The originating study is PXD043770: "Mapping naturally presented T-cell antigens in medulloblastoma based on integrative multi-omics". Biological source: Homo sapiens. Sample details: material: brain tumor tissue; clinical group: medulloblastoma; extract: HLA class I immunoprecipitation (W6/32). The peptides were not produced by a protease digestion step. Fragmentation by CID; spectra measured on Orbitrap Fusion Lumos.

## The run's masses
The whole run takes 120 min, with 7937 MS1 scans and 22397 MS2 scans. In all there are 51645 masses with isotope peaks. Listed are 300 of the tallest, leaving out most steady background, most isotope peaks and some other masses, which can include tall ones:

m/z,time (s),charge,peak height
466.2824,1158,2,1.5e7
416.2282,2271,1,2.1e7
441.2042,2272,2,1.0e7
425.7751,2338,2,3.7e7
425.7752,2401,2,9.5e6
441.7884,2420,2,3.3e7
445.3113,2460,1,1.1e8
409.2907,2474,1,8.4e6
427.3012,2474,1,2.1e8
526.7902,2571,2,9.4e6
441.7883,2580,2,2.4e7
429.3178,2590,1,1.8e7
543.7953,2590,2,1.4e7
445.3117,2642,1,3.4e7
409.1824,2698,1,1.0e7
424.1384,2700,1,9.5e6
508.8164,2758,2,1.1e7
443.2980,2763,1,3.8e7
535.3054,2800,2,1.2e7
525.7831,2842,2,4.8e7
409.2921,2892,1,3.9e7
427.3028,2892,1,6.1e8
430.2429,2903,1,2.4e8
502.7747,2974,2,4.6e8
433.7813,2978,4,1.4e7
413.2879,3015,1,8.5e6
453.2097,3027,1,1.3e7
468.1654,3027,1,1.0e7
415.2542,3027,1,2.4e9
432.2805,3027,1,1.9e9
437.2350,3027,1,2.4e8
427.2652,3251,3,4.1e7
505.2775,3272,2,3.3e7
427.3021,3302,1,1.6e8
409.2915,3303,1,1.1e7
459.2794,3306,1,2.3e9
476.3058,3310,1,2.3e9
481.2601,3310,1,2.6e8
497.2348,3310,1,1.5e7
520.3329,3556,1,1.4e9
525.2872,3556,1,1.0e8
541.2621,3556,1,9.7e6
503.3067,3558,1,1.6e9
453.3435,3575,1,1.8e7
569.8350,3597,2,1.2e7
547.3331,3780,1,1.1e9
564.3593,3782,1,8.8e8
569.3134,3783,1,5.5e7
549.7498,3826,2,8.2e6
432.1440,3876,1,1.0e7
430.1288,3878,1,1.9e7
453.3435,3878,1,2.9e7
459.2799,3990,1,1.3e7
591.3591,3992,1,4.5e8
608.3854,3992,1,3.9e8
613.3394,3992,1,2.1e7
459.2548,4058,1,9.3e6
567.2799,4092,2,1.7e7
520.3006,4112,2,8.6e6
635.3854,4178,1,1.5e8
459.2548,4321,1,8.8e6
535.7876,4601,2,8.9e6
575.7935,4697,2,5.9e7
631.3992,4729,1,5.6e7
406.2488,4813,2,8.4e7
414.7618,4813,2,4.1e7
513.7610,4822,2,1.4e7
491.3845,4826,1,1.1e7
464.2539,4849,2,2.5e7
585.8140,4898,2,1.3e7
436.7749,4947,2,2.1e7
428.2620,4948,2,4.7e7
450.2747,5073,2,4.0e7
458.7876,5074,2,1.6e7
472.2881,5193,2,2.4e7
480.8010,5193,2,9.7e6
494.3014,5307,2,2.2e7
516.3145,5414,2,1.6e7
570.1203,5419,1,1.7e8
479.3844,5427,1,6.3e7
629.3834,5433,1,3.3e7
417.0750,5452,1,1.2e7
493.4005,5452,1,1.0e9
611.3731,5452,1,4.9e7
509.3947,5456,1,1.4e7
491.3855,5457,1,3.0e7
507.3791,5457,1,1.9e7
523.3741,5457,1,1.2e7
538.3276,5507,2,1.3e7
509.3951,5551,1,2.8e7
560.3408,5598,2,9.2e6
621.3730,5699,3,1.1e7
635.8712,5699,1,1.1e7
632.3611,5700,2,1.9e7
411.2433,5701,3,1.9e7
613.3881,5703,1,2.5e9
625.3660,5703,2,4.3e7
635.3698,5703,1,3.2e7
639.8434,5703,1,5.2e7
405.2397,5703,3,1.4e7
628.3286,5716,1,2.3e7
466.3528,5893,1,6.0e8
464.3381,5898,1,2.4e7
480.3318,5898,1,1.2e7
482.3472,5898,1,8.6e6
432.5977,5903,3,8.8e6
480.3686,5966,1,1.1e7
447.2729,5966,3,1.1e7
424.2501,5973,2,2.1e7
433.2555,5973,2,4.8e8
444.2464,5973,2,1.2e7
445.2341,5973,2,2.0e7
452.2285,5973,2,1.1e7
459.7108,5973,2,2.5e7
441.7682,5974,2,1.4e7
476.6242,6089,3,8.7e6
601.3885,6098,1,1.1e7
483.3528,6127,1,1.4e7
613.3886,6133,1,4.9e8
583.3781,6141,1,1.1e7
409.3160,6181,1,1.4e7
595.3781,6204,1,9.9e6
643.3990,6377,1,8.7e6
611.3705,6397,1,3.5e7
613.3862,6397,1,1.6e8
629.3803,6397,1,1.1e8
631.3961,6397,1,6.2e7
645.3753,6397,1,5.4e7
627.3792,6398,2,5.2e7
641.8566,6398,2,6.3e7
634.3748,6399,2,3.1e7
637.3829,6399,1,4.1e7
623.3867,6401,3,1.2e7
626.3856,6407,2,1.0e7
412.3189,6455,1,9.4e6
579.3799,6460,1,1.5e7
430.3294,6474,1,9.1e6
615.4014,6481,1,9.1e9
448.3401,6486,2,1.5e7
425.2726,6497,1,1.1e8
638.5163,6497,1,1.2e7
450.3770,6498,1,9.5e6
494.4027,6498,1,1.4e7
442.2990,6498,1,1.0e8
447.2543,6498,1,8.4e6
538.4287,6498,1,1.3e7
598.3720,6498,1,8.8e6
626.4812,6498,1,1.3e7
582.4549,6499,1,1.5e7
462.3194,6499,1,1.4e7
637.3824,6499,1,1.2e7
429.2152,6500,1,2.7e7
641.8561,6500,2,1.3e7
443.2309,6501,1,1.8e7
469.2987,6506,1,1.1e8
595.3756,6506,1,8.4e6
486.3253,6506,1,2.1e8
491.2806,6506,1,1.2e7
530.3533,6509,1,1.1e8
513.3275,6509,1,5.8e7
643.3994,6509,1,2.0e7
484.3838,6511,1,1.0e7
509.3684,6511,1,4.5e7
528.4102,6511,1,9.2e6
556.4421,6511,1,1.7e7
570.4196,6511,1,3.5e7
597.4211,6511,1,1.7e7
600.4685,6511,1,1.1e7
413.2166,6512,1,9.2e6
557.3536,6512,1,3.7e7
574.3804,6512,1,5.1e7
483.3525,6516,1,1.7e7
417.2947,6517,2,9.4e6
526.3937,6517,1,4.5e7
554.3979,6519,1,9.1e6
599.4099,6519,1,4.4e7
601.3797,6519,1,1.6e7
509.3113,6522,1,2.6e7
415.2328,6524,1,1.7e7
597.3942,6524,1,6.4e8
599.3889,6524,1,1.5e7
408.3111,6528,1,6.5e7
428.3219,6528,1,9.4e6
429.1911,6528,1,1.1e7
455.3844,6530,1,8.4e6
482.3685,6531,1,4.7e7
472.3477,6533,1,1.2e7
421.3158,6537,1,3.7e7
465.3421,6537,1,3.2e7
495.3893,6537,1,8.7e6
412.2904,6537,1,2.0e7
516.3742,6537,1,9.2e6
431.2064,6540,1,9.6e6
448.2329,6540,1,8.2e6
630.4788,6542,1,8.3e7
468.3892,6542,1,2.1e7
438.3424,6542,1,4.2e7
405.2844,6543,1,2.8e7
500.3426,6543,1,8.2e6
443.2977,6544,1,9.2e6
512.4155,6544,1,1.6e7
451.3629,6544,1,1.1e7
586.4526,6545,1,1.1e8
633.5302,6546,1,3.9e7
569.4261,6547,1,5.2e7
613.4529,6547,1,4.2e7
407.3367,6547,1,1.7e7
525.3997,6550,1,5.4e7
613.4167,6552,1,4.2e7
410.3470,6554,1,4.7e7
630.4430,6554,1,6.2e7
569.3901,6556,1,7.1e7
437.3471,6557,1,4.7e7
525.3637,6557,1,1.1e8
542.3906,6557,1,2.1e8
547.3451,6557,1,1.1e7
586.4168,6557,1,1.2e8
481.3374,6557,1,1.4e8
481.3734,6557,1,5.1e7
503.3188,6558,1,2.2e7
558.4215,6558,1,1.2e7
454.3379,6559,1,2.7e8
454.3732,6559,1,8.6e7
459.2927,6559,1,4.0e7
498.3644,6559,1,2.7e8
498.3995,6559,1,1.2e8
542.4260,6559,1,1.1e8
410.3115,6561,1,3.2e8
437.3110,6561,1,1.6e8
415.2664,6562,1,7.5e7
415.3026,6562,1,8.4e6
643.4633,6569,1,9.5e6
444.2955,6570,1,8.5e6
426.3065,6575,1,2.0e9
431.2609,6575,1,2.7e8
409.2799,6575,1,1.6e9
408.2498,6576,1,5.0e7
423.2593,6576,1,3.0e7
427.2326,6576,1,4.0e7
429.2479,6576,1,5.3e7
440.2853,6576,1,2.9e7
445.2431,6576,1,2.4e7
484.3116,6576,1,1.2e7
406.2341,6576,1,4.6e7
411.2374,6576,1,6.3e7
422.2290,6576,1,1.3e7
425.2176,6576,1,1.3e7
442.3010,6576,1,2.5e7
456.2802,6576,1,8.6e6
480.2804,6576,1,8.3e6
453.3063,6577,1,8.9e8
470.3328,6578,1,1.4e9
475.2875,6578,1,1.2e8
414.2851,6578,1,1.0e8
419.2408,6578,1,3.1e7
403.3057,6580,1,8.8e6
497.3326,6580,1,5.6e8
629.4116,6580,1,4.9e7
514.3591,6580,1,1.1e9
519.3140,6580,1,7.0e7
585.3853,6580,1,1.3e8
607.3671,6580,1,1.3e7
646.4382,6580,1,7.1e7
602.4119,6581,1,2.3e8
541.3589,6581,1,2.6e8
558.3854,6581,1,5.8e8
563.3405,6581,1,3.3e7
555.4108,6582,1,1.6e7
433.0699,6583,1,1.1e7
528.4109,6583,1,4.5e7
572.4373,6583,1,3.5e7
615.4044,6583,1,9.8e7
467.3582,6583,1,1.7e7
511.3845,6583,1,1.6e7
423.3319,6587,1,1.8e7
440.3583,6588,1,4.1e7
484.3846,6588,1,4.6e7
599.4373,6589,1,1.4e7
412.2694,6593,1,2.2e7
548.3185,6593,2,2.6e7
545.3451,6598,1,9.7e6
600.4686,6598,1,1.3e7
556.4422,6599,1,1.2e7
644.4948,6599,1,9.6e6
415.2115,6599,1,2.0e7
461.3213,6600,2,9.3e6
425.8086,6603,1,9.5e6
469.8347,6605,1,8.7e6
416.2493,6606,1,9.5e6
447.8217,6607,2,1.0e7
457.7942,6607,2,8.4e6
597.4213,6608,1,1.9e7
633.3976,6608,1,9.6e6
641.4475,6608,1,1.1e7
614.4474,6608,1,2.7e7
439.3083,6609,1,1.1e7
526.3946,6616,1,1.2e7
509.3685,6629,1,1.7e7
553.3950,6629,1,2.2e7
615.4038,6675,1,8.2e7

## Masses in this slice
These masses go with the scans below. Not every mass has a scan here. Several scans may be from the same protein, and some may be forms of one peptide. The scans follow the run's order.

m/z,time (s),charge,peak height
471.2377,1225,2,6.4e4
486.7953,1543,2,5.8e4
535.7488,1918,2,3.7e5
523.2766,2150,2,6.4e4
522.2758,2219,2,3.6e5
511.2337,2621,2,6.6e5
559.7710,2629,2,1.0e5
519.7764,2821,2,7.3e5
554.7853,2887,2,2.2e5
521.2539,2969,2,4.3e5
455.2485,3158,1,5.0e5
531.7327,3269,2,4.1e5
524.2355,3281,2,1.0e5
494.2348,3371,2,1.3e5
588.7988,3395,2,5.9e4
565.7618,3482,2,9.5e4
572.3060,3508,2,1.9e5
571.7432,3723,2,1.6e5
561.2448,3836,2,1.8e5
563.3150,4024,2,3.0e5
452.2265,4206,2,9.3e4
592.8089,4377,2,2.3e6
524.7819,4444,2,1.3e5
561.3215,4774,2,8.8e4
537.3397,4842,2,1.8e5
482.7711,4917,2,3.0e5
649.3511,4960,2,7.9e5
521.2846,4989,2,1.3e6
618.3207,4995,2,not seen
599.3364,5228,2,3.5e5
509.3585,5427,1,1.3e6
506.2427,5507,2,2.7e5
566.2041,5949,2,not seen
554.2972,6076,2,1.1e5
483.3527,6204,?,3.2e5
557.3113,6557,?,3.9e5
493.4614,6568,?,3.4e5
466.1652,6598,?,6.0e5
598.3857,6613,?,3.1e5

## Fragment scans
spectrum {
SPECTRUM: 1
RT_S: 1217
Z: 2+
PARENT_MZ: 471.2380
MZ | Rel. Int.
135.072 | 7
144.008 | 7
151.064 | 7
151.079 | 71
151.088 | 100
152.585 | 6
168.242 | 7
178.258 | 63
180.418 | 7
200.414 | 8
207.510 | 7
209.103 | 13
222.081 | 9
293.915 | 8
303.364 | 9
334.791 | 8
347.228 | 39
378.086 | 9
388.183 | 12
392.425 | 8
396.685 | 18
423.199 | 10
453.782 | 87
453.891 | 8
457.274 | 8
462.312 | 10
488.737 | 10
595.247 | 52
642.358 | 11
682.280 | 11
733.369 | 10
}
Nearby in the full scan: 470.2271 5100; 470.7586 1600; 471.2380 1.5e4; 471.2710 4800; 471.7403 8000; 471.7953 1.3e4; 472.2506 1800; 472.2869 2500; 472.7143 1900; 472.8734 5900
Fragment ions: 347.228 y3+ +SKL; 733.369 y7+; 209.103 b2+ +HA; 423.199 b4+ +VD; 595.247 b6+ +GD; 682.280 b7+ +S; 396.685 b8-H2O++; 388.183 GDSK internal
Putative IDs:
  HAVDGDSKL	confident, 99%
Source protein: Rho GTPase-activating protein 32 (ARHGAP32, A7KAX9)

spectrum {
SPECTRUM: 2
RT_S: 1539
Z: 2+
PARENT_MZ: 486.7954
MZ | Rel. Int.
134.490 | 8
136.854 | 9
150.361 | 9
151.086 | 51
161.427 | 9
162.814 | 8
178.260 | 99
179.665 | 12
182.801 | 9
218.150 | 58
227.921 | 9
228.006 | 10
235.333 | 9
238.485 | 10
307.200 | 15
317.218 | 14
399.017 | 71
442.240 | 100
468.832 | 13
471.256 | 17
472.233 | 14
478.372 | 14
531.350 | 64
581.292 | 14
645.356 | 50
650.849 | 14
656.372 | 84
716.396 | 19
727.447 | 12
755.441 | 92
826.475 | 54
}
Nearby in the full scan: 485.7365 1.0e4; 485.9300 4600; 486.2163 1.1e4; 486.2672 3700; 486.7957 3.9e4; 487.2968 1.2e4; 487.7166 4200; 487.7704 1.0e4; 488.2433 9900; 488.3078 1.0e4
Fragment ions: 218.150 y2+ +AK; 317.218 y3+ +V; 531.350 y5+ +TI; 442.240 b4+; 656.372 b6+ +TI; 755.441 b7+ +V; 826.475 b8+ +A; 727.447 a7+
Putative IDs:
  RVADTIVAK	confident, 99%
Source protein: Cytoplasmic dynein 2 heavy chain 1 (DYNC2H1, Q8NCM8)

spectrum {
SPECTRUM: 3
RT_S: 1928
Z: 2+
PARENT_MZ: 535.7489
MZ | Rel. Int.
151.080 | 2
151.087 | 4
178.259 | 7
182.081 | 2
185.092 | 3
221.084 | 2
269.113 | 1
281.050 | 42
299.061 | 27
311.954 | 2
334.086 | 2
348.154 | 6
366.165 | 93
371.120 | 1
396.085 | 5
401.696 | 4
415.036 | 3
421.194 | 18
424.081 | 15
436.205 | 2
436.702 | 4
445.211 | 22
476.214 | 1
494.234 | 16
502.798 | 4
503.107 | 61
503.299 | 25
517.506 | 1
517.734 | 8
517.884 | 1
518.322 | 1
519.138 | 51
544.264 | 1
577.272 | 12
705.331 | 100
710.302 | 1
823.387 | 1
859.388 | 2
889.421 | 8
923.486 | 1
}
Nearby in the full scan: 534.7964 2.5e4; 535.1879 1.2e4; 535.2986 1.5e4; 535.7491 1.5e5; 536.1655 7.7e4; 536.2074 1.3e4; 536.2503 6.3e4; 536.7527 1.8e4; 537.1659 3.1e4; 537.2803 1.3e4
Fragment ions: 182.081 y1+ +Y; 269.113 y2+ +S; 366.165 y3+ +P; 859.388 y7+; 577.272 b5+; 705.331 b6+ +Q; 401.696 b7++ +P; 889.421 b8+ +S; 445.211 b8++; 348.154 y3-H2O+; 476.214 y4-H2O+; 421.194 y7-H2O++; 436.205 b8-H2O++; 436.702 b8-NH3++; 185.092 PS internal; 494.234 HEVQ internal
Putative IDs:
  NPHEVQPSY	confident, 99%
Source protein: Prolyl hydroxylase EGLN3 (EGLN3, Q9H6Z9)

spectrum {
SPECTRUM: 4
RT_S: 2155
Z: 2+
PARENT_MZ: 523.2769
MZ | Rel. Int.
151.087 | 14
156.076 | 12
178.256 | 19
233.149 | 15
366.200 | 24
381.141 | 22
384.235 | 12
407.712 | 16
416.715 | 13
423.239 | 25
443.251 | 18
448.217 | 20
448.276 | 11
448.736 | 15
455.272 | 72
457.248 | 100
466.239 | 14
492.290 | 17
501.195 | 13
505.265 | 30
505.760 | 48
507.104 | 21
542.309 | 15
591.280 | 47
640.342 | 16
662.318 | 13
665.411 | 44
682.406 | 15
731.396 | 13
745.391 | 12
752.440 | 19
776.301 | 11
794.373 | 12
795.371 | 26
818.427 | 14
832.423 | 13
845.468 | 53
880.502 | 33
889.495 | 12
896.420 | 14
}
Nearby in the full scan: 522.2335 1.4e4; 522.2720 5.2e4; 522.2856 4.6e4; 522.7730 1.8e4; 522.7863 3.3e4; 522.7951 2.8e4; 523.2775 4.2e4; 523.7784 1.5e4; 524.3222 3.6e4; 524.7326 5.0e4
Fragment ions: 381.141 y3+ +SQM[Oxidation]; 591.280 y5+ +PL; 662.318 y6+ +A; 384.235 b3+ +RLN; 455.272 b4+ +A; 665.411 b6+ +PL; 752.440 b7+ +S; 880.502 b8+ +Q
Putative IDs:
  RLNAPLSQM[Oxidation]	confident, 99%
Source protein: BTB/POZ domain-containing protein KCTD20 (KCTD20, Q7Z5Y7)

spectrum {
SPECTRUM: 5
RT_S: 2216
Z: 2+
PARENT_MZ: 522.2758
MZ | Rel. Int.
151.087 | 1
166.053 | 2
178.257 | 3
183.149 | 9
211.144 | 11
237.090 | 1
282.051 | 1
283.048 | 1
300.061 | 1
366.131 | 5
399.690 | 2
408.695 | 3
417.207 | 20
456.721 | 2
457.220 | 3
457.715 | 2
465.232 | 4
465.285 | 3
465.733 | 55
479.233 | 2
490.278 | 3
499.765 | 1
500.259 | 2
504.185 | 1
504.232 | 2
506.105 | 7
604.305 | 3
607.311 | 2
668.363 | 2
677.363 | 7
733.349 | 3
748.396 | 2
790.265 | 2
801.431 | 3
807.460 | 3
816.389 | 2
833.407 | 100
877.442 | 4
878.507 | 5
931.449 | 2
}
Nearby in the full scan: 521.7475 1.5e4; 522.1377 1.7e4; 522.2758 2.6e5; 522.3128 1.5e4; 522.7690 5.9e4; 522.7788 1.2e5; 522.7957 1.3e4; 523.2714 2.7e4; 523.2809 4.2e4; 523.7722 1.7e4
Fragment ions: 166.053 y1+ +M[Oxidation]; 237.090 y2+ +A; 607.311 y5+ +KEL; 833.407 y7+ +PE; 417.207 y7++; 465.733 y8++ +P; 211.144 b2+ +LP; 807.460 b7+; 408.695 y7-NH3++; 457.220 y8-NH3++; 183.149 a2+; 490.278 precursor-CH4SO++; 668.363 PEKELA internal
Putative IDs:
  LPPEKELAM[Oxidation]	confident, 99%
Source protein: Elongation factor Tu, mitochondrial (TUFM, P49411)

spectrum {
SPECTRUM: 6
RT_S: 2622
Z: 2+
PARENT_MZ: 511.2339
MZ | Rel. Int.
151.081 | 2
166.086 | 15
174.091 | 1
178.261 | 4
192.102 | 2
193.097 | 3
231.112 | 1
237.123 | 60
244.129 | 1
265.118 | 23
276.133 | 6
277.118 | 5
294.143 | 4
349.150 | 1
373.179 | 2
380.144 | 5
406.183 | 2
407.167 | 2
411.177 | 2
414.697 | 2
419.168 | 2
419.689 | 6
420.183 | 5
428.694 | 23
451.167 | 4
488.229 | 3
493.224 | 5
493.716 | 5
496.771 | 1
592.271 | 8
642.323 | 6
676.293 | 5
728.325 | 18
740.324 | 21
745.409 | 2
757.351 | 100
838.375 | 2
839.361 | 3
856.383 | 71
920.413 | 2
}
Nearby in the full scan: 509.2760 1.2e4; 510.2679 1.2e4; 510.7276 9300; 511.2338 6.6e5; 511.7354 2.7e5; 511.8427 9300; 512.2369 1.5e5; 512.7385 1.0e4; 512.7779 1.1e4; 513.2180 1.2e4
Fragment ions: 166.086 y1+ +F; 294.143 y2+ +Q; 642.323 y5+ +KGY; 757.351 y6+ +D; 920.413 y7+ +Y; 265.118 b2+ +TY; 380.144 b3+ +D; 728.325 b6+ +KGY; 856.383 b7+ +Q; 428.694 b7++; 276.133 y2-H2O+; 277.118 y2-NH3+; 740.324 y6-NH3+; 838.375 b7-H2O+; 839.361 b7-NH3+; 419.689 b7-H2O++; 420.183 b7-NH3++; 237.123 a2+; 244.129 DK internal; 349.150 GYQ internal
Putative IDs:
  TYDKGYQF	confident, 99%
Source protein: Peroxisomal targeting signal 1 receptor (PEX5, P50542)

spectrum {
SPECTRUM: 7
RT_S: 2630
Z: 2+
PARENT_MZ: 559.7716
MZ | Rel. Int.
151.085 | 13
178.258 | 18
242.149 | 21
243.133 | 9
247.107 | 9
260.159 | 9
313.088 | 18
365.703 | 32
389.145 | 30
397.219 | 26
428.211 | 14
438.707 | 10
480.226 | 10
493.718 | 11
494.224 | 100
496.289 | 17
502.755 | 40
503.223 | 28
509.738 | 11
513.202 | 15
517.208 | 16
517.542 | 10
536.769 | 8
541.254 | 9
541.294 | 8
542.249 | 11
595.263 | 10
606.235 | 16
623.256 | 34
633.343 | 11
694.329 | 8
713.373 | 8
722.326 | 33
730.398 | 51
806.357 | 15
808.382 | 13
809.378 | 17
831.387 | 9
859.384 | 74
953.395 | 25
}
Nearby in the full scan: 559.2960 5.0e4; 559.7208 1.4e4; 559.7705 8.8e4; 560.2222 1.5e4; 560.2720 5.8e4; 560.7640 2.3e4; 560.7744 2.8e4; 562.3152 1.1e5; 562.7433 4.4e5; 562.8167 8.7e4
Fragment ions: 260.159 y2+ +QL; 397.219 y3+ +H; 496.289 y4+ +V; 633.343 y5+ +H; 730.398 y6+ +P; 365.703 y6++; 389.145 b3+ +[Gln->pyro-Glu]-QYN; 623.256 b5+ +PH; 722.326 b6+ +V; 859.384 b7+ +H; 494.224 b8++ +Q; 242.149 y2-H2O+; 243.133 y2-NH3+; 713.373 y6-NH3+; 606.235 b5-NH3+; 247.107 a2+; 595.263 a5+; 694.329 a6+; 831.387 a7+
Putative IDs:
  [Gln->pyro-Glu]-QYNPHVHQL	confident, 99%
Source protein: Disks large homolog 5 (DLG5, Q8TDM6)

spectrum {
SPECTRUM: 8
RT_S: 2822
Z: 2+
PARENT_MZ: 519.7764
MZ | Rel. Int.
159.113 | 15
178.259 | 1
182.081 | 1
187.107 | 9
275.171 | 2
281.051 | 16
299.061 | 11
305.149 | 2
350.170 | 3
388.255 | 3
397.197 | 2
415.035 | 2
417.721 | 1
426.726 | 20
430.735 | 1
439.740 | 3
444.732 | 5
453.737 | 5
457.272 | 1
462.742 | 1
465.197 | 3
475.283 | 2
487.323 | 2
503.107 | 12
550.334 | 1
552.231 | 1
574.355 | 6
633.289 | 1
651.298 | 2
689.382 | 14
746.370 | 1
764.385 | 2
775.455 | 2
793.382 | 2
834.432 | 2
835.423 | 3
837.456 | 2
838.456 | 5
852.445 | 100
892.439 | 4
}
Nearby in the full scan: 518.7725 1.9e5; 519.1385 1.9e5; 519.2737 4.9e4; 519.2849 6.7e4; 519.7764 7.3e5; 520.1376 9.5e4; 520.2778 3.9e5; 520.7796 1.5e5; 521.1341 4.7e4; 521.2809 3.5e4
Fragment ions: 275.171 y2+ +QK; 388.255 y3+ +L; 487.323 y4+ +V; 574.355 y5+ +S; 689.382 y6+ +D; 852.445 y7+ +Y; 426.726 y7++; 187.107 b2+ +SV; 350.170 b3+ +Y; 465.197 b4+ +D; 552.231 b5+ +S; 651.298 b6+ +V; 764.385 b7+ +L; 892.439 b8+ +Q; 834.432 y7-H2O+; 835.423 y7-NH3+; 417.721 y7-H2O++; 633.289 b6-H2O+; 746.370 b7-H2O+; 159.113 a2+
Putative IDs:
  SVYDSVLQK	confident, 99%
Source protein: Nesprin-1 (SYNE1, Q8NF91)

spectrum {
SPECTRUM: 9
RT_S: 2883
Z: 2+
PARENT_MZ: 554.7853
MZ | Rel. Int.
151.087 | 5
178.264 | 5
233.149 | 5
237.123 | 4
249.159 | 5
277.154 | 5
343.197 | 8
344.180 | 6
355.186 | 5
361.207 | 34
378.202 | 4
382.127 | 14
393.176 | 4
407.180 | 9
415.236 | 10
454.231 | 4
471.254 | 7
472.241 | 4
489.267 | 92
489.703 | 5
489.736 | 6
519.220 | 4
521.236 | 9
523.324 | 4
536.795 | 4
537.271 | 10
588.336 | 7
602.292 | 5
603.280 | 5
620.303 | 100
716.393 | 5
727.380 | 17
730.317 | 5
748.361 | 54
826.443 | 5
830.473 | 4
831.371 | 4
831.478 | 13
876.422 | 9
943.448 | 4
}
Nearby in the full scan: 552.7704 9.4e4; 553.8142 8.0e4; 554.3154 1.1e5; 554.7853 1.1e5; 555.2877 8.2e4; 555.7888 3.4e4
Fragment ions: 233.149 y2+ +TL; 361.207 y3+ +Q; 489.267 y4+ +Q; 588.336 y5+ +V; 716.393 y6+ +Q; 393.176 b3+ +TYQ; 521.236 b4+ +Q; 620.303 b5+ +V; 748.361 b6+ +Q; 876.422 b7+ +Q; 343.197 y3-H2O+; 344.180 y3-NH3+; 471.254 y4-H2O+; 472.241 y4-NH3+; 826.443 y7-H2O+; 602.292 b5-H2O+; 603.280 b5-NH3+; 237.123 a2+
Putative IDs:
  TYQQVQQTL	confident, 99%
Source protein: RNA-binding protein 42 (RBM42, Q9BTD8)

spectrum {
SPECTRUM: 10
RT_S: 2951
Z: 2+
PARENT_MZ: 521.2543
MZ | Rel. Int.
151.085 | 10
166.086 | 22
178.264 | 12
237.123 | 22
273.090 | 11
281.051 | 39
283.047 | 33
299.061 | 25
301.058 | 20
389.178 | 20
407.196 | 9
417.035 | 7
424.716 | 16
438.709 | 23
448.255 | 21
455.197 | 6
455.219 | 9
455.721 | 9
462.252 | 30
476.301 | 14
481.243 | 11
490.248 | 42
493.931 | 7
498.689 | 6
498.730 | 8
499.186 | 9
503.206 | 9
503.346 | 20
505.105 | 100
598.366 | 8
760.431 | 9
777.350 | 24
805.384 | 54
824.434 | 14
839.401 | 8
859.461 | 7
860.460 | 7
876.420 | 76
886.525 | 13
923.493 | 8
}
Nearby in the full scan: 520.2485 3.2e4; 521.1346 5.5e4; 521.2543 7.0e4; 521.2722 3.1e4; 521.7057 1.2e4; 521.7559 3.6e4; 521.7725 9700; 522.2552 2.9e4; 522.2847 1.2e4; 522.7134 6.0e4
Fragment ions: 166.086 y1+ +F; 237.123 y2+ +A; 805.384 b7+; 876.420 b8+ +A; 438.709 b8++
Putative IDs:
  VPDHQDIAF	fairly confident, 85%
Source protein: Polypeptide N-acetylgalactosaminyltransferase 2 (GALNT2, Q10471)

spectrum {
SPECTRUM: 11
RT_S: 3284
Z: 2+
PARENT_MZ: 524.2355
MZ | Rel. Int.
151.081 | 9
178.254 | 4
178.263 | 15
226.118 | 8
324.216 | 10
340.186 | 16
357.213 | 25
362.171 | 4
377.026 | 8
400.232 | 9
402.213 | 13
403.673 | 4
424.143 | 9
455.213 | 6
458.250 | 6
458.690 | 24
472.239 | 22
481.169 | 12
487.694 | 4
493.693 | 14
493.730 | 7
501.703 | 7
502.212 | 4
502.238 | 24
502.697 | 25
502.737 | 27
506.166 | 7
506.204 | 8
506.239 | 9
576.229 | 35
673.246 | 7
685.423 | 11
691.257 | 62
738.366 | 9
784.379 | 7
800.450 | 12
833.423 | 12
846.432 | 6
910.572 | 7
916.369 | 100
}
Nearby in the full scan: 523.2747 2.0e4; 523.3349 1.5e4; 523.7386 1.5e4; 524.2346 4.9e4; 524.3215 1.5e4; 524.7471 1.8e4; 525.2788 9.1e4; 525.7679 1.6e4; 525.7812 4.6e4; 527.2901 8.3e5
Fragment ions: 357.213 y3+ +PQL; 472.239 y4+ +D; 576.229 b5+; 691.257 b6+ +D; 916.369 b8+ +PQ; 340.186 y3-NH3+; 455.213 y4-NH3+; 673.246 b6-H2O+; 226.118 PQ internal
Putative IDs:
  YPDAEDPQL	fairly confident, 90%
Source protein: PH and SEC7 domain-containing protein 2 (PSD2, Q9BQI7)

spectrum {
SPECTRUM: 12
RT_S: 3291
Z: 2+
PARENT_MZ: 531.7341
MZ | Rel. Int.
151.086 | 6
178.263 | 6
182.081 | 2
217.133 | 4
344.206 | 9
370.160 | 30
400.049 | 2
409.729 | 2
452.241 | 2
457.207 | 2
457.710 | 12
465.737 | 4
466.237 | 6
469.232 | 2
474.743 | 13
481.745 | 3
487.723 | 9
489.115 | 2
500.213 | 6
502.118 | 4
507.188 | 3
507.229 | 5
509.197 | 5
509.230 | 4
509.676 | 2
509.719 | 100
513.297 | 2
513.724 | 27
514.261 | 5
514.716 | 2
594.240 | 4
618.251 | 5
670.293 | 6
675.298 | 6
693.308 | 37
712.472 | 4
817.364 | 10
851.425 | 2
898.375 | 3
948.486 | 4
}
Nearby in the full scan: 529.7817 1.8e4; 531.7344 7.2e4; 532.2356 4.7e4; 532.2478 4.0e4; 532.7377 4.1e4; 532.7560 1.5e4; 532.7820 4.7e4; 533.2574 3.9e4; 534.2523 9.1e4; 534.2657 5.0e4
Fragment ions: 182.081 y1+ +Y; 370.160 y3+ +ST; 469.232 y4+ +V; 594.240 b5+; 693.308 b6+ +V; 675.298 b6-H2O+
Putative IDs:
  TFDETVSTY	fairly confident, 90%
Source protein: Targeting protein for Xklp2 (TPX2, Q9ULW0)

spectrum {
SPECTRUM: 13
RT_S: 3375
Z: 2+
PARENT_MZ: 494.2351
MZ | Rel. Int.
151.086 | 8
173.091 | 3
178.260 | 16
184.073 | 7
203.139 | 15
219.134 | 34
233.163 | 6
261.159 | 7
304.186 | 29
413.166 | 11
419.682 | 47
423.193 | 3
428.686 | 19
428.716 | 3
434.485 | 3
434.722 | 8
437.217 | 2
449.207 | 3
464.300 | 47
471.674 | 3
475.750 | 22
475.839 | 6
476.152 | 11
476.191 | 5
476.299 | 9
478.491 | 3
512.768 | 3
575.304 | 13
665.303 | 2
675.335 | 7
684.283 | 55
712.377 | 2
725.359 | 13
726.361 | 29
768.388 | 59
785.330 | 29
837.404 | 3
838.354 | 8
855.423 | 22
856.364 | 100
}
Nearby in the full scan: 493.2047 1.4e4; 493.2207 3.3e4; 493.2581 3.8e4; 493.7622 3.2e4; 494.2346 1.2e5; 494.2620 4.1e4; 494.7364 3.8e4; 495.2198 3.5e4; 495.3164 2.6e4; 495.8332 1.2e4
Fragment ions: 203.139 y2+ +AL; 304.186 y3+ +T; 575.304 y6+ +DGV; 413.166 b4+; 684.283 b7+ +DGV; 785.330 b8+ +T; 856.364 b9+ +A; 838.354 b9-H2O+
Putative IDs:
  DPAEDGVTAL	fairly confident, 90%
Source protein: SH3KBP1-binding protein 1 (SHKBP1, Q8TBC3)

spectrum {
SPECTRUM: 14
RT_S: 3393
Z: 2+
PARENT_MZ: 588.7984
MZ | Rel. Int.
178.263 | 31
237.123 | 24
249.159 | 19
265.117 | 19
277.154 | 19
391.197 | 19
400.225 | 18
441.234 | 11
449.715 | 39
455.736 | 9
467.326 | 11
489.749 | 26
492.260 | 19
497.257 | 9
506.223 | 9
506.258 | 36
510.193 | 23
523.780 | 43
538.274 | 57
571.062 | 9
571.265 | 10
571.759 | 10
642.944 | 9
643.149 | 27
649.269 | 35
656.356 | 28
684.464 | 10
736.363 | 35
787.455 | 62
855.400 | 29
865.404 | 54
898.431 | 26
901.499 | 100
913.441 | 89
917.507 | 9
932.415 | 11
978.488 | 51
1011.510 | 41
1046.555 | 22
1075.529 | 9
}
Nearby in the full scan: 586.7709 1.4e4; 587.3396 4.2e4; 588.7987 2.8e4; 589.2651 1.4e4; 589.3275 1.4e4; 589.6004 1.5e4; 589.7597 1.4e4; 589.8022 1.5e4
Fragment ions: 736.363 y6+; 865.404 y7+ +E; 978.488 y8+ +I; 489.749 y8++; 538.274 y9++ +P; 441.234 b4+; 898.431 b8+; 449.715 b8++; 1011.510 b9+ +L; 506.258 b9++; 497.257 b9-H2O++
Putative IDs:
  TPIEERGDLF	confident, 99%
Source protein: Zinc finger protein 1 homolog (ZFP1, Q6P2D0)

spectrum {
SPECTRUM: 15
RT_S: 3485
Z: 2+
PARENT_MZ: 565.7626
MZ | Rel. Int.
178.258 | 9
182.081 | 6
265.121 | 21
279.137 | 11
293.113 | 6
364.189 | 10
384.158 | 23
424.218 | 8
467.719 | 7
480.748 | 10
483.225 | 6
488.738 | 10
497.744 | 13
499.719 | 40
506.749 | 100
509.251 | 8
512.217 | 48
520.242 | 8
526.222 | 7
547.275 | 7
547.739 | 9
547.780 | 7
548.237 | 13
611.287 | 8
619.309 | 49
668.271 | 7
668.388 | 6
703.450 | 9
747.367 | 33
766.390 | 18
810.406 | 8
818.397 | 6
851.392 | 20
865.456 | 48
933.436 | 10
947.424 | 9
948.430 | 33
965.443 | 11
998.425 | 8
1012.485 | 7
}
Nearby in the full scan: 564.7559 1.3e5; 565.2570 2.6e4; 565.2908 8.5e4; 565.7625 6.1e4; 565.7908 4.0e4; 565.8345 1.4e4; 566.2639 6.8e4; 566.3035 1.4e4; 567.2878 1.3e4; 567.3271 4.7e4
Fragment ions: 384.158 y3+ +AM[Oxidation]F; 512.217 y4+ +Q; 611.287 y5+ +V; 520.242 b4+; 619.309 b5+ +V; 747.367 b6+ +Q; 818.397 b7+ +A; 965.443 b8+ +M[Oxidation]; 947.424 b8-H2O+
Putative IDs:
  VYQEVQAM[Oxidation]F	confident, 99%
Source protein: Protein FAM98B (FAM98B, Q52LJ0)
Probably mixed in: RYPTTFVM[Oxidation]V (2+), giving 265.121 y2+; 364.189 y3+; 766.390 b6+; 810.406 y7+; 865.456 b7+

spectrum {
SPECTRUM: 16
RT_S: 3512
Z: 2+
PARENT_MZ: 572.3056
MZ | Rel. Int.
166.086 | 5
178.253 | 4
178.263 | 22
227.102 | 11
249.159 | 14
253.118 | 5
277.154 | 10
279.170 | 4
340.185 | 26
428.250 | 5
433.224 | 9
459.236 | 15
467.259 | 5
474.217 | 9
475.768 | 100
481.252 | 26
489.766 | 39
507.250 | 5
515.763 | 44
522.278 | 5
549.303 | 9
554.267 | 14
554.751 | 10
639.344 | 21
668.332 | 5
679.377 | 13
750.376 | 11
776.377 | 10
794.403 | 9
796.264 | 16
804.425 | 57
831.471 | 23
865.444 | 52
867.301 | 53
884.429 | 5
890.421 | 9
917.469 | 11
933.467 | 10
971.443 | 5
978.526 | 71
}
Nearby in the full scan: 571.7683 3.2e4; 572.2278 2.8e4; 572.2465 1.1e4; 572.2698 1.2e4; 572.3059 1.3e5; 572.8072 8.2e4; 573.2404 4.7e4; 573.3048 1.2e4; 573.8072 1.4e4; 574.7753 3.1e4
Fragment ions: 166.086 y1+ +F; 279.170 y2+ +I; 804.425 y7+; 933.467 y8+ +E; 515.763 y9++ +P; 340.185 b3+ +LPE; 679.377 b6+ +PNK; 794.403 b7+ +D; 865.444 b8+ +A; 433.224 b8++; 978.526 b9+ +I; 489.766 b9++; 507.250 y9-NH3++; 481.252 b9-NH3++; 227.102 PE internal; 428.250 KDAI internal; 639.344 PNKDAI internal
Putative IDs:
  LPEPNKDAIF	confident, 99%
Source protein: Dihydropyrimidine dehydrogenase [NADP(+)] (DPYD, Q12882)

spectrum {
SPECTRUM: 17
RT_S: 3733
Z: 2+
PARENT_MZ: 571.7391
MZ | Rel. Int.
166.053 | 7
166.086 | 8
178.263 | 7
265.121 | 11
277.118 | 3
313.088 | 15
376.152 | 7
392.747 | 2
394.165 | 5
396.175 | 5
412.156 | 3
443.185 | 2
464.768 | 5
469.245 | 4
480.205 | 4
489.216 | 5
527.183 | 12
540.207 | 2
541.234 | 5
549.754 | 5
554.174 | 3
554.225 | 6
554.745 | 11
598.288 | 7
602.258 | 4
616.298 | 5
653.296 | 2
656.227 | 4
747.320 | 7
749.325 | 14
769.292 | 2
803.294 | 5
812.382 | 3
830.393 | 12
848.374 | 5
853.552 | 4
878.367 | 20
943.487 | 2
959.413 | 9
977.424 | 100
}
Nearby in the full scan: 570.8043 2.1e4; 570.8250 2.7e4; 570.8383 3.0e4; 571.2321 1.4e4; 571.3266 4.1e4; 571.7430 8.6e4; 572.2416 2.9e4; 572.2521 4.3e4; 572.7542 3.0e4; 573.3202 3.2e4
Fragment ions: no assignments
Putative IDs: no reliable match
A peptide near this m/z would explain some peaks: FPDQNFEVM[Oxidation] (2+), giving 166.053 y1+; 265.121 y2+; 394.165 y3+; 541.234 y4+; 602.258 b5+; 749.325 b6+; 878.367 b7+

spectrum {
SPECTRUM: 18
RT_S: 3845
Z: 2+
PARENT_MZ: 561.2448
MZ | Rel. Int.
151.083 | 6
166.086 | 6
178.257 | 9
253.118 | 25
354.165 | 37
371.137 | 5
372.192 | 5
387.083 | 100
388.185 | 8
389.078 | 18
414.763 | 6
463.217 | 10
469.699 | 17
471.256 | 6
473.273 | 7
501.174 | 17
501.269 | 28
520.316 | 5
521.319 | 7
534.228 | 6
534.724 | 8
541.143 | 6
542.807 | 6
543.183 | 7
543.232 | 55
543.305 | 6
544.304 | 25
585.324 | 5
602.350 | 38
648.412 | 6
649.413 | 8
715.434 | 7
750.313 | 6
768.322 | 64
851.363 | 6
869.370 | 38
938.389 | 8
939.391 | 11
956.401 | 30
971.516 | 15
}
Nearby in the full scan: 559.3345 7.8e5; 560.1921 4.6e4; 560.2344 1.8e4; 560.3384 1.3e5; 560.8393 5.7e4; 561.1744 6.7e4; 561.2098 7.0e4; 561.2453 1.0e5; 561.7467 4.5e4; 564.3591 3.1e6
Fragment ions: 166.086 y1+ +F; 253.118 y2+ +S; 354.165 y3+ +T; 768.322 b6+; 869.370 b7+ +T; 956.401 b8+ +S; 750.313 b6-H2O+; 851.363 b7-H2O+; 938.389 b8-H2O+
Putative IDs:
  QYDM[Oxidation]TLTSF	fairly confident, 90%
Source protein: Tetratricopeptide repeat protein 8 (TTC8, Q8TAM2)

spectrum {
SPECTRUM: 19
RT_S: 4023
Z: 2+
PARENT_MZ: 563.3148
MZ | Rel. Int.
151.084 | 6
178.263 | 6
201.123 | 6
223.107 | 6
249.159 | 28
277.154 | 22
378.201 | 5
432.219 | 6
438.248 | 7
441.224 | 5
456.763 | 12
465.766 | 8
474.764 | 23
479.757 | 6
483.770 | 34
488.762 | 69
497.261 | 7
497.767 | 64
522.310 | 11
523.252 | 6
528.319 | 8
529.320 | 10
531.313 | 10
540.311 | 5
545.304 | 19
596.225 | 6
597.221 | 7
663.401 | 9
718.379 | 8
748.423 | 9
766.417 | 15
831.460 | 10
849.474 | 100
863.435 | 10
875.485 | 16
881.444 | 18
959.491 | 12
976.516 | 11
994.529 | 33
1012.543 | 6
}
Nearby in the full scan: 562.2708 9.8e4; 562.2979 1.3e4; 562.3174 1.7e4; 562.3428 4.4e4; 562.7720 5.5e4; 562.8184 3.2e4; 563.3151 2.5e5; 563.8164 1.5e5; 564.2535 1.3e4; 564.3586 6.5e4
Fragment ions: 748.423 y6+; 849.474 y7+ +T; 1012.543 y8+ +Y; 277.154 b2+ +IY; 378.201 b3+ +T; 766.417 b6+ +KIM[Oxidation]; 881.444 b7+ +D; 441.224 b7++; 994.529 b8+ +L; 497.767 b8++; 831.460 y7-H2O+; 863.435 b7-H2O+; 432.219 b7-H2O++; 976.516 b8-H2O+; 488.762 b8-H2O++; 249.159 a2+; 531.313 precursor-CH4SO++
Putative IDs:
  IYTKIM[Oxidation]DLI	confident, 99%
Source protein: Protein C-mannosyl-transferase DPY19L1 (DPY19L1, Q2PZI1)

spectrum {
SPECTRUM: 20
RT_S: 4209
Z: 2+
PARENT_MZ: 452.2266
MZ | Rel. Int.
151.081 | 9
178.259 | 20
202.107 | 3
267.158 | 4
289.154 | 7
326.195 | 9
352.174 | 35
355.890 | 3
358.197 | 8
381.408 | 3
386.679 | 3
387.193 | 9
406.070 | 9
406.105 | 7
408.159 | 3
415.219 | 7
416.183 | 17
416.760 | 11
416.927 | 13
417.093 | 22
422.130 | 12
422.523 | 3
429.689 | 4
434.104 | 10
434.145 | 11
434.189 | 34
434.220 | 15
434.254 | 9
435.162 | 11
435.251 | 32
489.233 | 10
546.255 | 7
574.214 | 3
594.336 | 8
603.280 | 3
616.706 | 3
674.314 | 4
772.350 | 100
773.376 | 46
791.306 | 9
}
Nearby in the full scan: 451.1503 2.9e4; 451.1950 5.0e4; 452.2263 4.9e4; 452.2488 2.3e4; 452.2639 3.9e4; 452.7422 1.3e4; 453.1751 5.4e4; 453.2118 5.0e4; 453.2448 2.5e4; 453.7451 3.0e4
Fragment ions: 358.197 y3+ +PEL; 415.219 y4+ +G; 489.233 b4+; 546.255 b5+ +G; 772.350 b7+ +PE
Putative IDs:
  YPDLGPEL	fairly confident, 90%
Source protein: Zinc finger protein 710 (ZNF710, Q8N1W2)

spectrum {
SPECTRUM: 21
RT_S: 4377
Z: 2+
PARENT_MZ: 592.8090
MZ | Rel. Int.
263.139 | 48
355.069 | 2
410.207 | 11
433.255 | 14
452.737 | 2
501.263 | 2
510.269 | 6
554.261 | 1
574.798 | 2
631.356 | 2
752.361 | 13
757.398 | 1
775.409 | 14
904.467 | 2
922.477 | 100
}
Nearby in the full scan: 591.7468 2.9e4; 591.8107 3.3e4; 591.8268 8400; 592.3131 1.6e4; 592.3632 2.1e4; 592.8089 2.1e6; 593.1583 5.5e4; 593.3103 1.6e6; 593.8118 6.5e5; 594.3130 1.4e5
Fragment ions: 263.139 y2+ +PF; 410.207 y3+ +F; 554.261 y5+ +GS; 752.361 y7+ +PT; 433.255 b3+ +RYL; 631.356 b5+ +PT; 775.409 b7+ +GS; 922.477 b8+ +F; 510.269 b9++ +P; 757.398 b7-H2O+; 904.467 b8-H2O+; 452.737 b8-H2O++; 501.263 b9-H2O++
Putative IDs:
  RYLPTGSFPF	confident, 99%
Source protein: Dolichyl-diphosphooligosaccharide--protein glycosyltransferase subunit TUSC3 (TUSC3, Q13454)

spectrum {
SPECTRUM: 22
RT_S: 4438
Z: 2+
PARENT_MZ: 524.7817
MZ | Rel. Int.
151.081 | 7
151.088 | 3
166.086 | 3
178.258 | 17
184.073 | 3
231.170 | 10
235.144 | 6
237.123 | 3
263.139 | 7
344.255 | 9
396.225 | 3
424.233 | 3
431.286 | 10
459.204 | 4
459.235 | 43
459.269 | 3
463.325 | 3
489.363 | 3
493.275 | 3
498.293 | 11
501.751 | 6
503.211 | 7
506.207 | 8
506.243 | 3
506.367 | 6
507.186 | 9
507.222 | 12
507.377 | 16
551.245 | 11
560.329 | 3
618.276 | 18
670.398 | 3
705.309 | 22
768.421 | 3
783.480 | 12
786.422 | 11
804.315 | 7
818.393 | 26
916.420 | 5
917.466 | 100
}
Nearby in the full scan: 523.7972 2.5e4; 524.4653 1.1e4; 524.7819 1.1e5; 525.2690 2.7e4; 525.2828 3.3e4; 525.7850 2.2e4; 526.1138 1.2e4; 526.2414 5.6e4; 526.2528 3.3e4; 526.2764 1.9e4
Fragment ions: 231.170 y2+ +VI; 344.255 y3+ +L; 431.286 y4+ +S; 560.329 y5+ +E; 786.422 y7+ +PE; 263.139 b2+ +VY; 618.276 b5+ +PEE; 705.309 b6+ +S; 818.393 b7+ +L; 917.466 b8+ +V; 768.421 y7-H2O+; 235.144 a2+
Putative IDs:
  VYPEESLVI	confident, 99%
Source protein: X-ray repair cross-complementing protein 6 (XRCC6, P12956)

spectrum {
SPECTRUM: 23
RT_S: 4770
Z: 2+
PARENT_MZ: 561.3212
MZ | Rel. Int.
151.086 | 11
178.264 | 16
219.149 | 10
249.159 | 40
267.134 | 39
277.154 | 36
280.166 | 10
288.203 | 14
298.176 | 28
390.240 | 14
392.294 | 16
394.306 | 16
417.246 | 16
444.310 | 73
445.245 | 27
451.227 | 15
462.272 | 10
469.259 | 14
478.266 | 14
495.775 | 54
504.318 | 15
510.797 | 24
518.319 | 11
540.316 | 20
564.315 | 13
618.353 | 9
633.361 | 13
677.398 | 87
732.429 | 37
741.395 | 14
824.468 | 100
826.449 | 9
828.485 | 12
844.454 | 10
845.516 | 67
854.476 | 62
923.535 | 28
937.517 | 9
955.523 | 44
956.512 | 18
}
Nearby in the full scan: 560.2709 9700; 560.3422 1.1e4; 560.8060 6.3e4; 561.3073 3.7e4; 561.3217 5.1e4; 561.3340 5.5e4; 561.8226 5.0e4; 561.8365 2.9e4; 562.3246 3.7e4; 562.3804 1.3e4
Fragment ions: 288.203 y2+ +RL; 417.246 y3+ +E; 564.315 y4+ +F; 677.398 y5+ +I; 824.468 y6+ +F; 923.535 y7+ +V; 462.272 y7++; 510.797 y8++ +P; 298.176 b3+ +TPV; 445.245 b4+ +F; 495.775 b8++; 280.166 b3-H2O+; 540.316 b5-H2O+
Putative IDs:
  TPVFIFERL	confident, 99%
Source protein: E3 ubiquitin-protein ligase UBR4 (UBR4, Q5T4S7)
Probably mixed in: LYIVEPLKF (2+), giving 277.154 b2+; 390.240 b3+; 504.318 y4+; 618.353 b5+; 633.361 y5+; 732.429 y6+; 828.485 b7+; 845.516 y7+

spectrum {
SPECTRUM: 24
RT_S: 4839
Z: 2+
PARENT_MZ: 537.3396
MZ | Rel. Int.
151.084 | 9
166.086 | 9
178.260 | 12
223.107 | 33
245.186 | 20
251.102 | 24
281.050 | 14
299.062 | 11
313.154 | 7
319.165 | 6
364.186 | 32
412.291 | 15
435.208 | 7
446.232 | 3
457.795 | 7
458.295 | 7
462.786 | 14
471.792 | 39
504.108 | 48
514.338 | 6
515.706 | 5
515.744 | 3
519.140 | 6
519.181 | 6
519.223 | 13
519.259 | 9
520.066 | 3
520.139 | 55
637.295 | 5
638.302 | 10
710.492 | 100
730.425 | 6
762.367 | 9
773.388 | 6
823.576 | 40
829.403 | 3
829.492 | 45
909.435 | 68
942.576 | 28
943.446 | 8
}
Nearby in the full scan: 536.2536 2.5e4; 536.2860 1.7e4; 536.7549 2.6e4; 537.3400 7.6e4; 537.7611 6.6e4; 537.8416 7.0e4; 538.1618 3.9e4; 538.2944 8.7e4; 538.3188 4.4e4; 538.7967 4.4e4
Fragment ions: 245.186 y2+ +LL; 710.492 y6+; 823.576 y7+ +L; 412.291 y7++; 251.102 b2+ +SY; 364.186 b3+ +L; 730.425 b6+ +PRI; 829.492 b7+ +V; 942.576 b8+ +L; 471.792 b8++; 462.786 b8-H2O++; 223.107 a2+
Putative IDs:
  SYLPRIVLL	confident, 99%
Source protein: Ras guanyl-releasing protein 3 (RASGRP3, Q8IV61)

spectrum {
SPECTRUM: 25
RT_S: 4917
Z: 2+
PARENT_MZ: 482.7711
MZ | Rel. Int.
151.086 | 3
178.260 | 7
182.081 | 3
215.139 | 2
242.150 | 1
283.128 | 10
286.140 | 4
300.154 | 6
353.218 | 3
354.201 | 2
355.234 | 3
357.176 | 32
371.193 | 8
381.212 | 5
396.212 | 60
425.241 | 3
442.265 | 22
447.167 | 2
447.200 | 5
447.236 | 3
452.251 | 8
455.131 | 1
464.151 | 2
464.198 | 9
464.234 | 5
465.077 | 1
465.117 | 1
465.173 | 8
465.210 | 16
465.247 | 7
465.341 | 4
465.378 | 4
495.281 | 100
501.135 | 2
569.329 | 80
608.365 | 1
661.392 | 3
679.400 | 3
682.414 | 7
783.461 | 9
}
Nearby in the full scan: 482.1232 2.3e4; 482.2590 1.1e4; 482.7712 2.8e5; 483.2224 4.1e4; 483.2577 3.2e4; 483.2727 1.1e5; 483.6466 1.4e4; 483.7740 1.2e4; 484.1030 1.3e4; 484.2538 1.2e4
Fragment ions: 182.081 y1+ +Y; 283.128 y2+ +T; 396.212 y3+ +L; 495.281 y4+ +V; 608.365 y5+ +I; 679.400 y6+ +A; 286.140 b3+ +DAV; 357.176 b4+ +A; 569.329 b6+ +IV; 682.414 b7+ +L; 783.461 b8+ +T; 661.392 y6-H2O+; 452.251 b5-H2O+; 215.139 LT internal; 242.150 AVA internal; 355.234 AVAI internal
Putative IDs:
  DAVAIVLTY	confident, 99%
Source protein: Sodium/hydrogen exchanger 9 (SLC9A9, Q8IVB4)

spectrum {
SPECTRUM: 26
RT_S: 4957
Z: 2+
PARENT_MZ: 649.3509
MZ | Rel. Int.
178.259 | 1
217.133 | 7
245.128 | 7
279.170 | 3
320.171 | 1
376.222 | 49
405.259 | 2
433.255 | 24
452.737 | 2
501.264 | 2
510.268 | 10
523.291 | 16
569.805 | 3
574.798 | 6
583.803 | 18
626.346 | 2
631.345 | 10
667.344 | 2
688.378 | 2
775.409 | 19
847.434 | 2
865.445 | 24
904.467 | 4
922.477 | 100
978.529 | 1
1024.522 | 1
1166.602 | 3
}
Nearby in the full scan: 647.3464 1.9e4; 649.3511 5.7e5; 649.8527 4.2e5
Against scan 21, this peptide measures about 113.08 Da heavier. The peaks in common include scan 21's b3+, b7+, b8+ and b9++. Shifted by that mass: that scan's y2+ to 376.222 (y3+ here), y3+ to 523.291 (y4+ here), y5+ to 667.344 (y6+ here), y7+ to 865.445 (y8+ here).
Fragment ions: 279.170 y2+ +FL; 376.222 y3+ +P; 523.291 y4+ +F; 667.344 y6+ +GS; 865.445 y8+ +PT; 978.529 y9+ +L; 320.171 b2+ +RY; 433.255 b3+ +L; 688.378 b6+ +PTG; 775.409 b7+ +S; 922.477 b8+ +F; 510.268 b9++ +P; 1166.602 b10+ +F; 583.803 b10++; 847.434 y8-H2O+; 904.467 b8-H2O+; 452.737 b8-H2O++; 501.264 b9-H2O++; 574.798 b10-H2O++; 405.259 a3+; 217.133 FP-CO internal; 245.128 FP internal
Putative IDs:
  RYLPTGSFPFL	confident, 99%
Source protein: Dolichyl-diphosphooligosaccharide--protein glycosyltransferase subunit TUSC3 (TUSC3, Q13454)

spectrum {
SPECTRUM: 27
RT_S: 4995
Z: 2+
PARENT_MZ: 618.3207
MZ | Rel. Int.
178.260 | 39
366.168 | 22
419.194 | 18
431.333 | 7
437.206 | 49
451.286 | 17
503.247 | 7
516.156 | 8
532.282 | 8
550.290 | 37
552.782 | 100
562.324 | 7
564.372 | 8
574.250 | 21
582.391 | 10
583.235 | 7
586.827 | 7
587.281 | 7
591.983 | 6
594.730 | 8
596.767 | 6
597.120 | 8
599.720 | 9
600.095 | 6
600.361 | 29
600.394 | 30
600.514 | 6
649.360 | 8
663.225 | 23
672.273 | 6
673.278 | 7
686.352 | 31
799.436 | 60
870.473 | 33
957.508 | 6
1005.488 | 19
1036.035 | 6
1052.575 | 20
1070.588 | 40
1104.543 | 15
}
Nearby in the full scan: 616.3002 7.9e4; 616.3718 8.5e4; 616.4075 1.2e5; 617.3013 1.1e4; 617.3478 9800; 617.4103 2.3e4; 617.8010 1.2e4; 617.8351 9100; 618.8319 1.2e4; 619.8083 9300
Fragment ions: 366.168 y3+ +SIM[Oxidation]; 437.206 y4+ +A; 550.290 y5+ +I; 649.360 y6+ +V; 587.281 b5+; 686.352 b6+ +V; 799.436 b7+ +I; 870.473 b8+ +A; 957.508 b9+ +S; 1070.588 b10+ +I; 419.194 y4-H2O+; 532.282 y5-H2O+; 1052.575 b10-H2O+
Putative IDs:
  FPDNIVIASIM[Oxidation]	confident, 99%
Source protein: Dihydropyrimidine dehydrogenase [NADP(+)] (DPYD, Q12882)

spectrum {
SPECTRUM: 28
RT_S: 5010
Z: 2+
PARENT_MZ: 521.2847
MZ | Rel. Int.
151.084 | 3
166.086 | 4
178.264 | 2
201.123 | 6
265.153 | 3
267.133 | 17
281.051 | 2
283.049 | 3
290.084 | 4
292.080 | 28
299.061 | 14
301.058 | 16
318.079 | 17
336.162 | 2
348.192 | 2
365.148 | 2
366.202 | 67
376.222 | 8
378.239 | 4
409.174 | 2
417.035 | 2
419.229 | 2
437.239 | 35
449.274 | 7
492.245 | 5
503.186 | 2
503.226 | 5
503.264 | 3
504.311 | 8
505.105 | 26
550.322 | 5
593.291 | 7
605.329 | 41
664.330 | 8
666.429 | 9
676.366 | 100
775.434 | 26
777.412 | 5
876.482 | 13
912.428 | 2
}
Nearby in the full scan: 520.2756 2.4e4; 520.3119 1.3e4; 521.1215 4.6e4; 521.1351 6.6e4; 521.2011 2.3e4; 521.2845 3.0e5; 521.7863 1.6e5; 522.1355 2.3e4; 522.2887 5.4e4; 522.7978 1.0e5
Fragment ions: 166.086 y1+ +F; 267.133 y2+ +T; 366.202 y3+ +V; 437.239 y4+ +A; 550.322 y5+ +L; 492.245 b4+; 605.329 b5+ +L; 676.366 b6+ +A; 775.434 b7+ +V; 876.482 b8+ +T; 348.192 y3-H2O+; 419.229 y4-H2O+; 201.123 VT internal
Putative IDs:
  TYQVLAVTF	confident, 98%
Source protein: U5 small nuclear ribonucleoprotein 40 kDa protein (SNRNP40, Q96DI7)

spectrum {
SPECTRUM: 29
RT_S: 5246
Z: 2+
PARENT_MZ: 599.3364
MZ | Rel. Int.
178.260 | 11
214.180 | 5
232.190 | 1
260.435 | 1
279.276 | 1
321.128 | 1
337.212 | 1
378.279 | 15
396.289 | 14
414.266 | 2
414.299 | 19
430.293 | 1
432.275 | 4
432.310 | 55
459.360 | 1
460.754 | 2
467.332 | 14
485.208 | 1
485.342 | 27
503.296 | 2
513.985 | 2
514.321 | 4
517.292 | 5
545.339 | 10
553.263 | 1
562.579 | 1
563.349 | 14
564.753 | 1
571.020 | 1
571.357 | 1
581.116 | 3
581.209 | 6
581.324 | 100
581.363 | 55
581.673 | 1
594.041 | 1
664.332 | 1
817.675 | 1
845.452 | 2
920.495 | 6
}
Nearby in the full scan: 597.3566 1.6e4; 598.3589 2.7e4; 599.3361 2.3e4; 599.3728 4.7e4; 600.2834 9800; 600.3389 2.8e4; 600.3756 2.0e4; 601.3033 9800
Fragment ions: no assignments
Putative IDs: no reliable match

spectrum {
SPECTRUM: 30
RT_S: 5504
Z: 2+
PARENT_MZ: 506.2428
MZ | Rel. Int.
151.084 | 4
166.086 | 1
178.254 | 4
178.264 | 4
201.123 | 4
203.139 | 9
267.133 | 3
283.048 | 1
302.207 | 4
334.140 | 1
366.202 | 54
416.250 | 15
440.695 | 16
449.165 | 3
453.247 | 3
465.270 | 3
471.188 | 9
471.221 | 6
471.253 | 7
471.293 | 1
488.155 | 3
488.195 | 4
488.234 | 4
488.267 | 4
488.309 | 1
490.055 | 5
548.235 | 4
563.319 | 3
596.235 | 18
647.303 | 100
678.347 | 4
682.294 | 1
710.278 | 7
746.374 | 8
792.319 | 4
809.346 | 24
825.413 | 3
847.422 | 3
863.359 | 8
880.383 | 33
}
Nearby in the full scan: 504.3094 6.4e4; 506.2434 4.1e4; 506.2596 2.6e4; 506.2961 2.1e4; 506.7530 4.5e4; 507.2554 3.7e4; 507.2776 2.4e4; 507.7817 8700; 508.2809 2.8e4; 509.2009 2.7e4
Fragment ions: 203.139 y2+ +AL; 302.207 y3+ +V; 416.250 y4+ +N; 563.319 y5+ +F; 678.347 y6+ +D; 825.413 y7+ +F; 334.140 b3+ +DAF; 449.165 b4+ +D; 596.235 b5+ +F; 710.278 b6+ +N; 809.346 b7+ +V; 880.383 b8+ +A; 792.319 b7-NH3+; 863.359 b8-NH3+
Putative IDs:
  DAFDFNVAL	confident, 99%
Source protein: Adaptin ear-binding coat-associated protein 2 (NECAP2, Q9NVZ3)
Probably mixed in: DFDVAVVTF (2+), giving 166.086 y1+; 267.133 y2+; 366.202 y3+; 465.270 y4+; 548.235 b5+; 647.303 b6+; 746.374 b7+; 847.422 b8+

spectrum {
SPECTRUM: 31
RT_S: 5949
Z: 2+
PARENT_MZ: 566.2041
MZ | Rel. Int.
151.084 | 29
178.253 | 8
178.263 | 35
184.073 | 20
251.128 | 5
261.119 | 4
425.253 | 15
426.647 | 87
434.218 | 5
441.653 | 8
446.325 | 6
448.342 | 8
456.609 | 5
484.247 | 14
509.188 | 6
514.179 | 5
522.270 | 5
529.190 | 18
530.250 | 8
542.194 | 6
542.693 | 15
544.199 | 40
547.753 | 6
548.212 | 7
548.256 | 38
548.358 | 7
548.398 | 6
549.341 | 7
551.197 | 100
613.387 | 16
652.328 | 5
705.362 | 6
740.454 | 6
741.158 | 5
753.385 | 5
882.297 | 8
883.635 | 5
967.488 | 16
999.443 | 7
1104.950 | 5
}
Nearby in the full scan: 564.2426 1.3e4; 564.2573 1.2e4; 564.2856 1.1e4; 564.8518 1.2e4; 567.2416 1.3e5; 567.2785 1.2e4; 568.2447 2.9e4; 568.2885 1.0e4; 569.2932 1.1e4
Fragment ions: no assignments
Putative IDs: unknown

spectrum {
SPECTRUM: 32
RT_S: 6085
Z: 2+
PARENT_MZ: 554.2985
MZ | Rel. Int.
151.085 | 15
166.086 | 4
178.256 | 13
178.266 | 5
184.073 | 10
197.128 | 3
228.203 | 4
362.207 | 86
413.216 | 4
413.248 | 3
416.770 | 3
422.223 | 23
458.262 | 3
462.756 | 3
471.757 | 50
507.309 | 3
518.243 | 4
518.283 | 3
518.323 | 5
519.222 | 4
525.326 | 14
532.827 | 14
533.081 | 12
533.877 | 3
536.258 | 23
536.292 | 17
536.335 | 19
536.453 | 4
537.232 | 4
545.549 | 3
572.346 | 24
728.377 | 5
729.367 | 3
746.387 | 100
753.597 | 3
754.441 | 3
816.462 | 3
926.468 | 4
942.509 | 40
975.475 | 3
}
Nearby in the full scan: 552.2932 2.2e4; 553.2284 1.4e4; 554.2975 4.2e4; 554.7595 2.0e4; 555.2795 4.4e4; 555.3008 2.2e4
Fragment ions: 166.086 y1+ +F; 362.207 y3+ +PV; 572.346 y5+ +PL; 816.462 y7+ +PF; 536.258 b4+; 746.387 b6+ +PL; 942.509 b8+ +PV; 518.243 b4-H2O+; 519.222 b4-NH3+; 728.377 b6-H2O+; 729.367 b6-NH3+; 197.128 PV internal
Putative IDs:
  QYPFPLPVF	confident, 99%
Source protein: H/ACA ribonucleoprotein complex non-core subunit NAF1 (NAF1, Q96HR8)

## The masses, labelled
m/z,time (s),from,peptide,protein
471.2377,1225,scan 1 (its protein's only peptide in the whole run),HAVDGDSKL,ARHGAP32 (rests on one peptide)
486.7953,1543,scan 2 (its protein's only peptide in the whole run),RVADTIVAK,DYNC2H1 (rests on one peptide)
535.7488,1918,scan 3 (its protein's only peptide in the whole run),NPHEVQPSY,EGLN3 (rests on one peptide)
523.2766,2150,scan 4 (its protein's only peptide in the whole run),RLNAPLSQM[Oxidation],KCTD20 (rests on one peptide)
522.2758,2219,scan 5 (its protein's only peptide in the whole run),LPPEKELAM[Oxidation],TUFM (rests on one peptide)
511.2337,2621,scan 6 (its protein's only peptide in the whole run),TYDKGYQF,PEX5 (rests on one peptide)
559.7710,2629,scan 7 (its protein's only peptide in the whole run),[Gln->pyro-Glu]-QYNPHVHQL,DLG5 (rests on one peptide)
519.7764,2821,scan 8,SVYDSVLQK,SYNE1
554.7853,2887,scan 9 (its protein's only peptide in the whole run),TYQQVQQTL,RBM42 (rests on one peptide)
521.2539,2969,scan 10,VPDHQDIAF,GALNT2
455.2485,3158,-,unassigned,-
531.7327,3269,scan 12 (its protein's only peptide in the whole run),TFDETVSTY,TPX2 (rests on one peptide)
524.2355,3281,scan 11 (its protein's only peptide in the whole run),YPDAEDPQL,PSD2 (rests on one peptide)
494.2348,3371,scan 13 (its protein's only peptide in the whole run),DPAEDGVTAL,SHKBP1 (rests on one peptide)
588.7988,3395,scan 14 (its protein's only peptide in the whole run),TPIEERGDLF,ZFP1 (rests on one peptide)
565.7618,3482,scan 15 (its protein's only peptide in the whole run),VYQEVQAM[Oxidation]F,FAM98B (rests on one peptide)
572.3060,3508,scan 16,LPEPNKDAIF,DPYD
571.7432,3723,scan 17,unassigned,-
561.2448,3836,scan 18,QYDM[Oxidation]TLTSF,TTC8
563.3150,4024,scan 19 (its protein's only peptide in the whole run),IYTKIM[Oxidation]DLI,DPY19L1 (rests on one peptide)
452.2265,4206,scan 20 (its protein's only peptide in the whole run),YPDLGPEL,ZNF710 (rests on one peptide)
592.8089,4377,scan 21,RYLPTGSFPF,TUSC3
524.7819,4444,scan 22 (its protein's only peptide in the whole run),VYPEESLVI,XRCC6 (rests on one peptide)
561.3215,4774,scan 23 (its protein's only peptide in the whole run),TPVFIFERL,UBR4 (rests on one peptide)
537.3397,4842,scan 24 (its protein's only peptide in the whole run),SYLPRIVLL,RASGRP3 (rests on one peptide)
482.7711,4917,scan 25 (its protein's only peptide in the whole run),DAVAIVLTY,SLC9A9 (rests on one peptide)
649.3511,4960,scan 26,RYLPTGSFPFL,TUSC3
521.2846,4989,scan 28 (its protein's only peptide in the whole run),TYQVLAVTF,SNRNP40 (rests on one peptide)
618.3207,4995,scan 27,FPDNIVIASIM[Oxidation],DPYD
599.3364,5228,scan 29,unassigned,-
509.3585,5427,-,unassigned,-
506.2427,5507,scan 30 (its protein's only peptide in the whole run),DAFDFNVAL,NECAP2 (rests on one peptide)
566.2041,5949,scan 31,unassigned,-
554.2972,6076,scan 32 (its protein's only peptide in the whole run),QYPFPLPVF,NAF1 (rests on one peptide)
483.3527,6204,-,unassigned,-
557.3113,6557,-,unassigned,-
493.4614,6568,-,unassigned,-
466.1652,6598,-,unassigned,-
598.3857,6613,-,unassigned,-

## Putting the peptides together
- Scans 16 and 27: 2 peptides of Dihydropyrimidine dehydrogenase [NADP(+)] (DPYD, Q12882). These scans cover residues 285-294 and 632-642 of its 1025 residues.
- Scans 21 and 26: 2 peptides of Dolichyl-diphosphooligosaccharide--protein glycosyltransferase subunit TUSC3 (TUSC3, Q13454). These scans cover residues 18-28 of its 348 residues.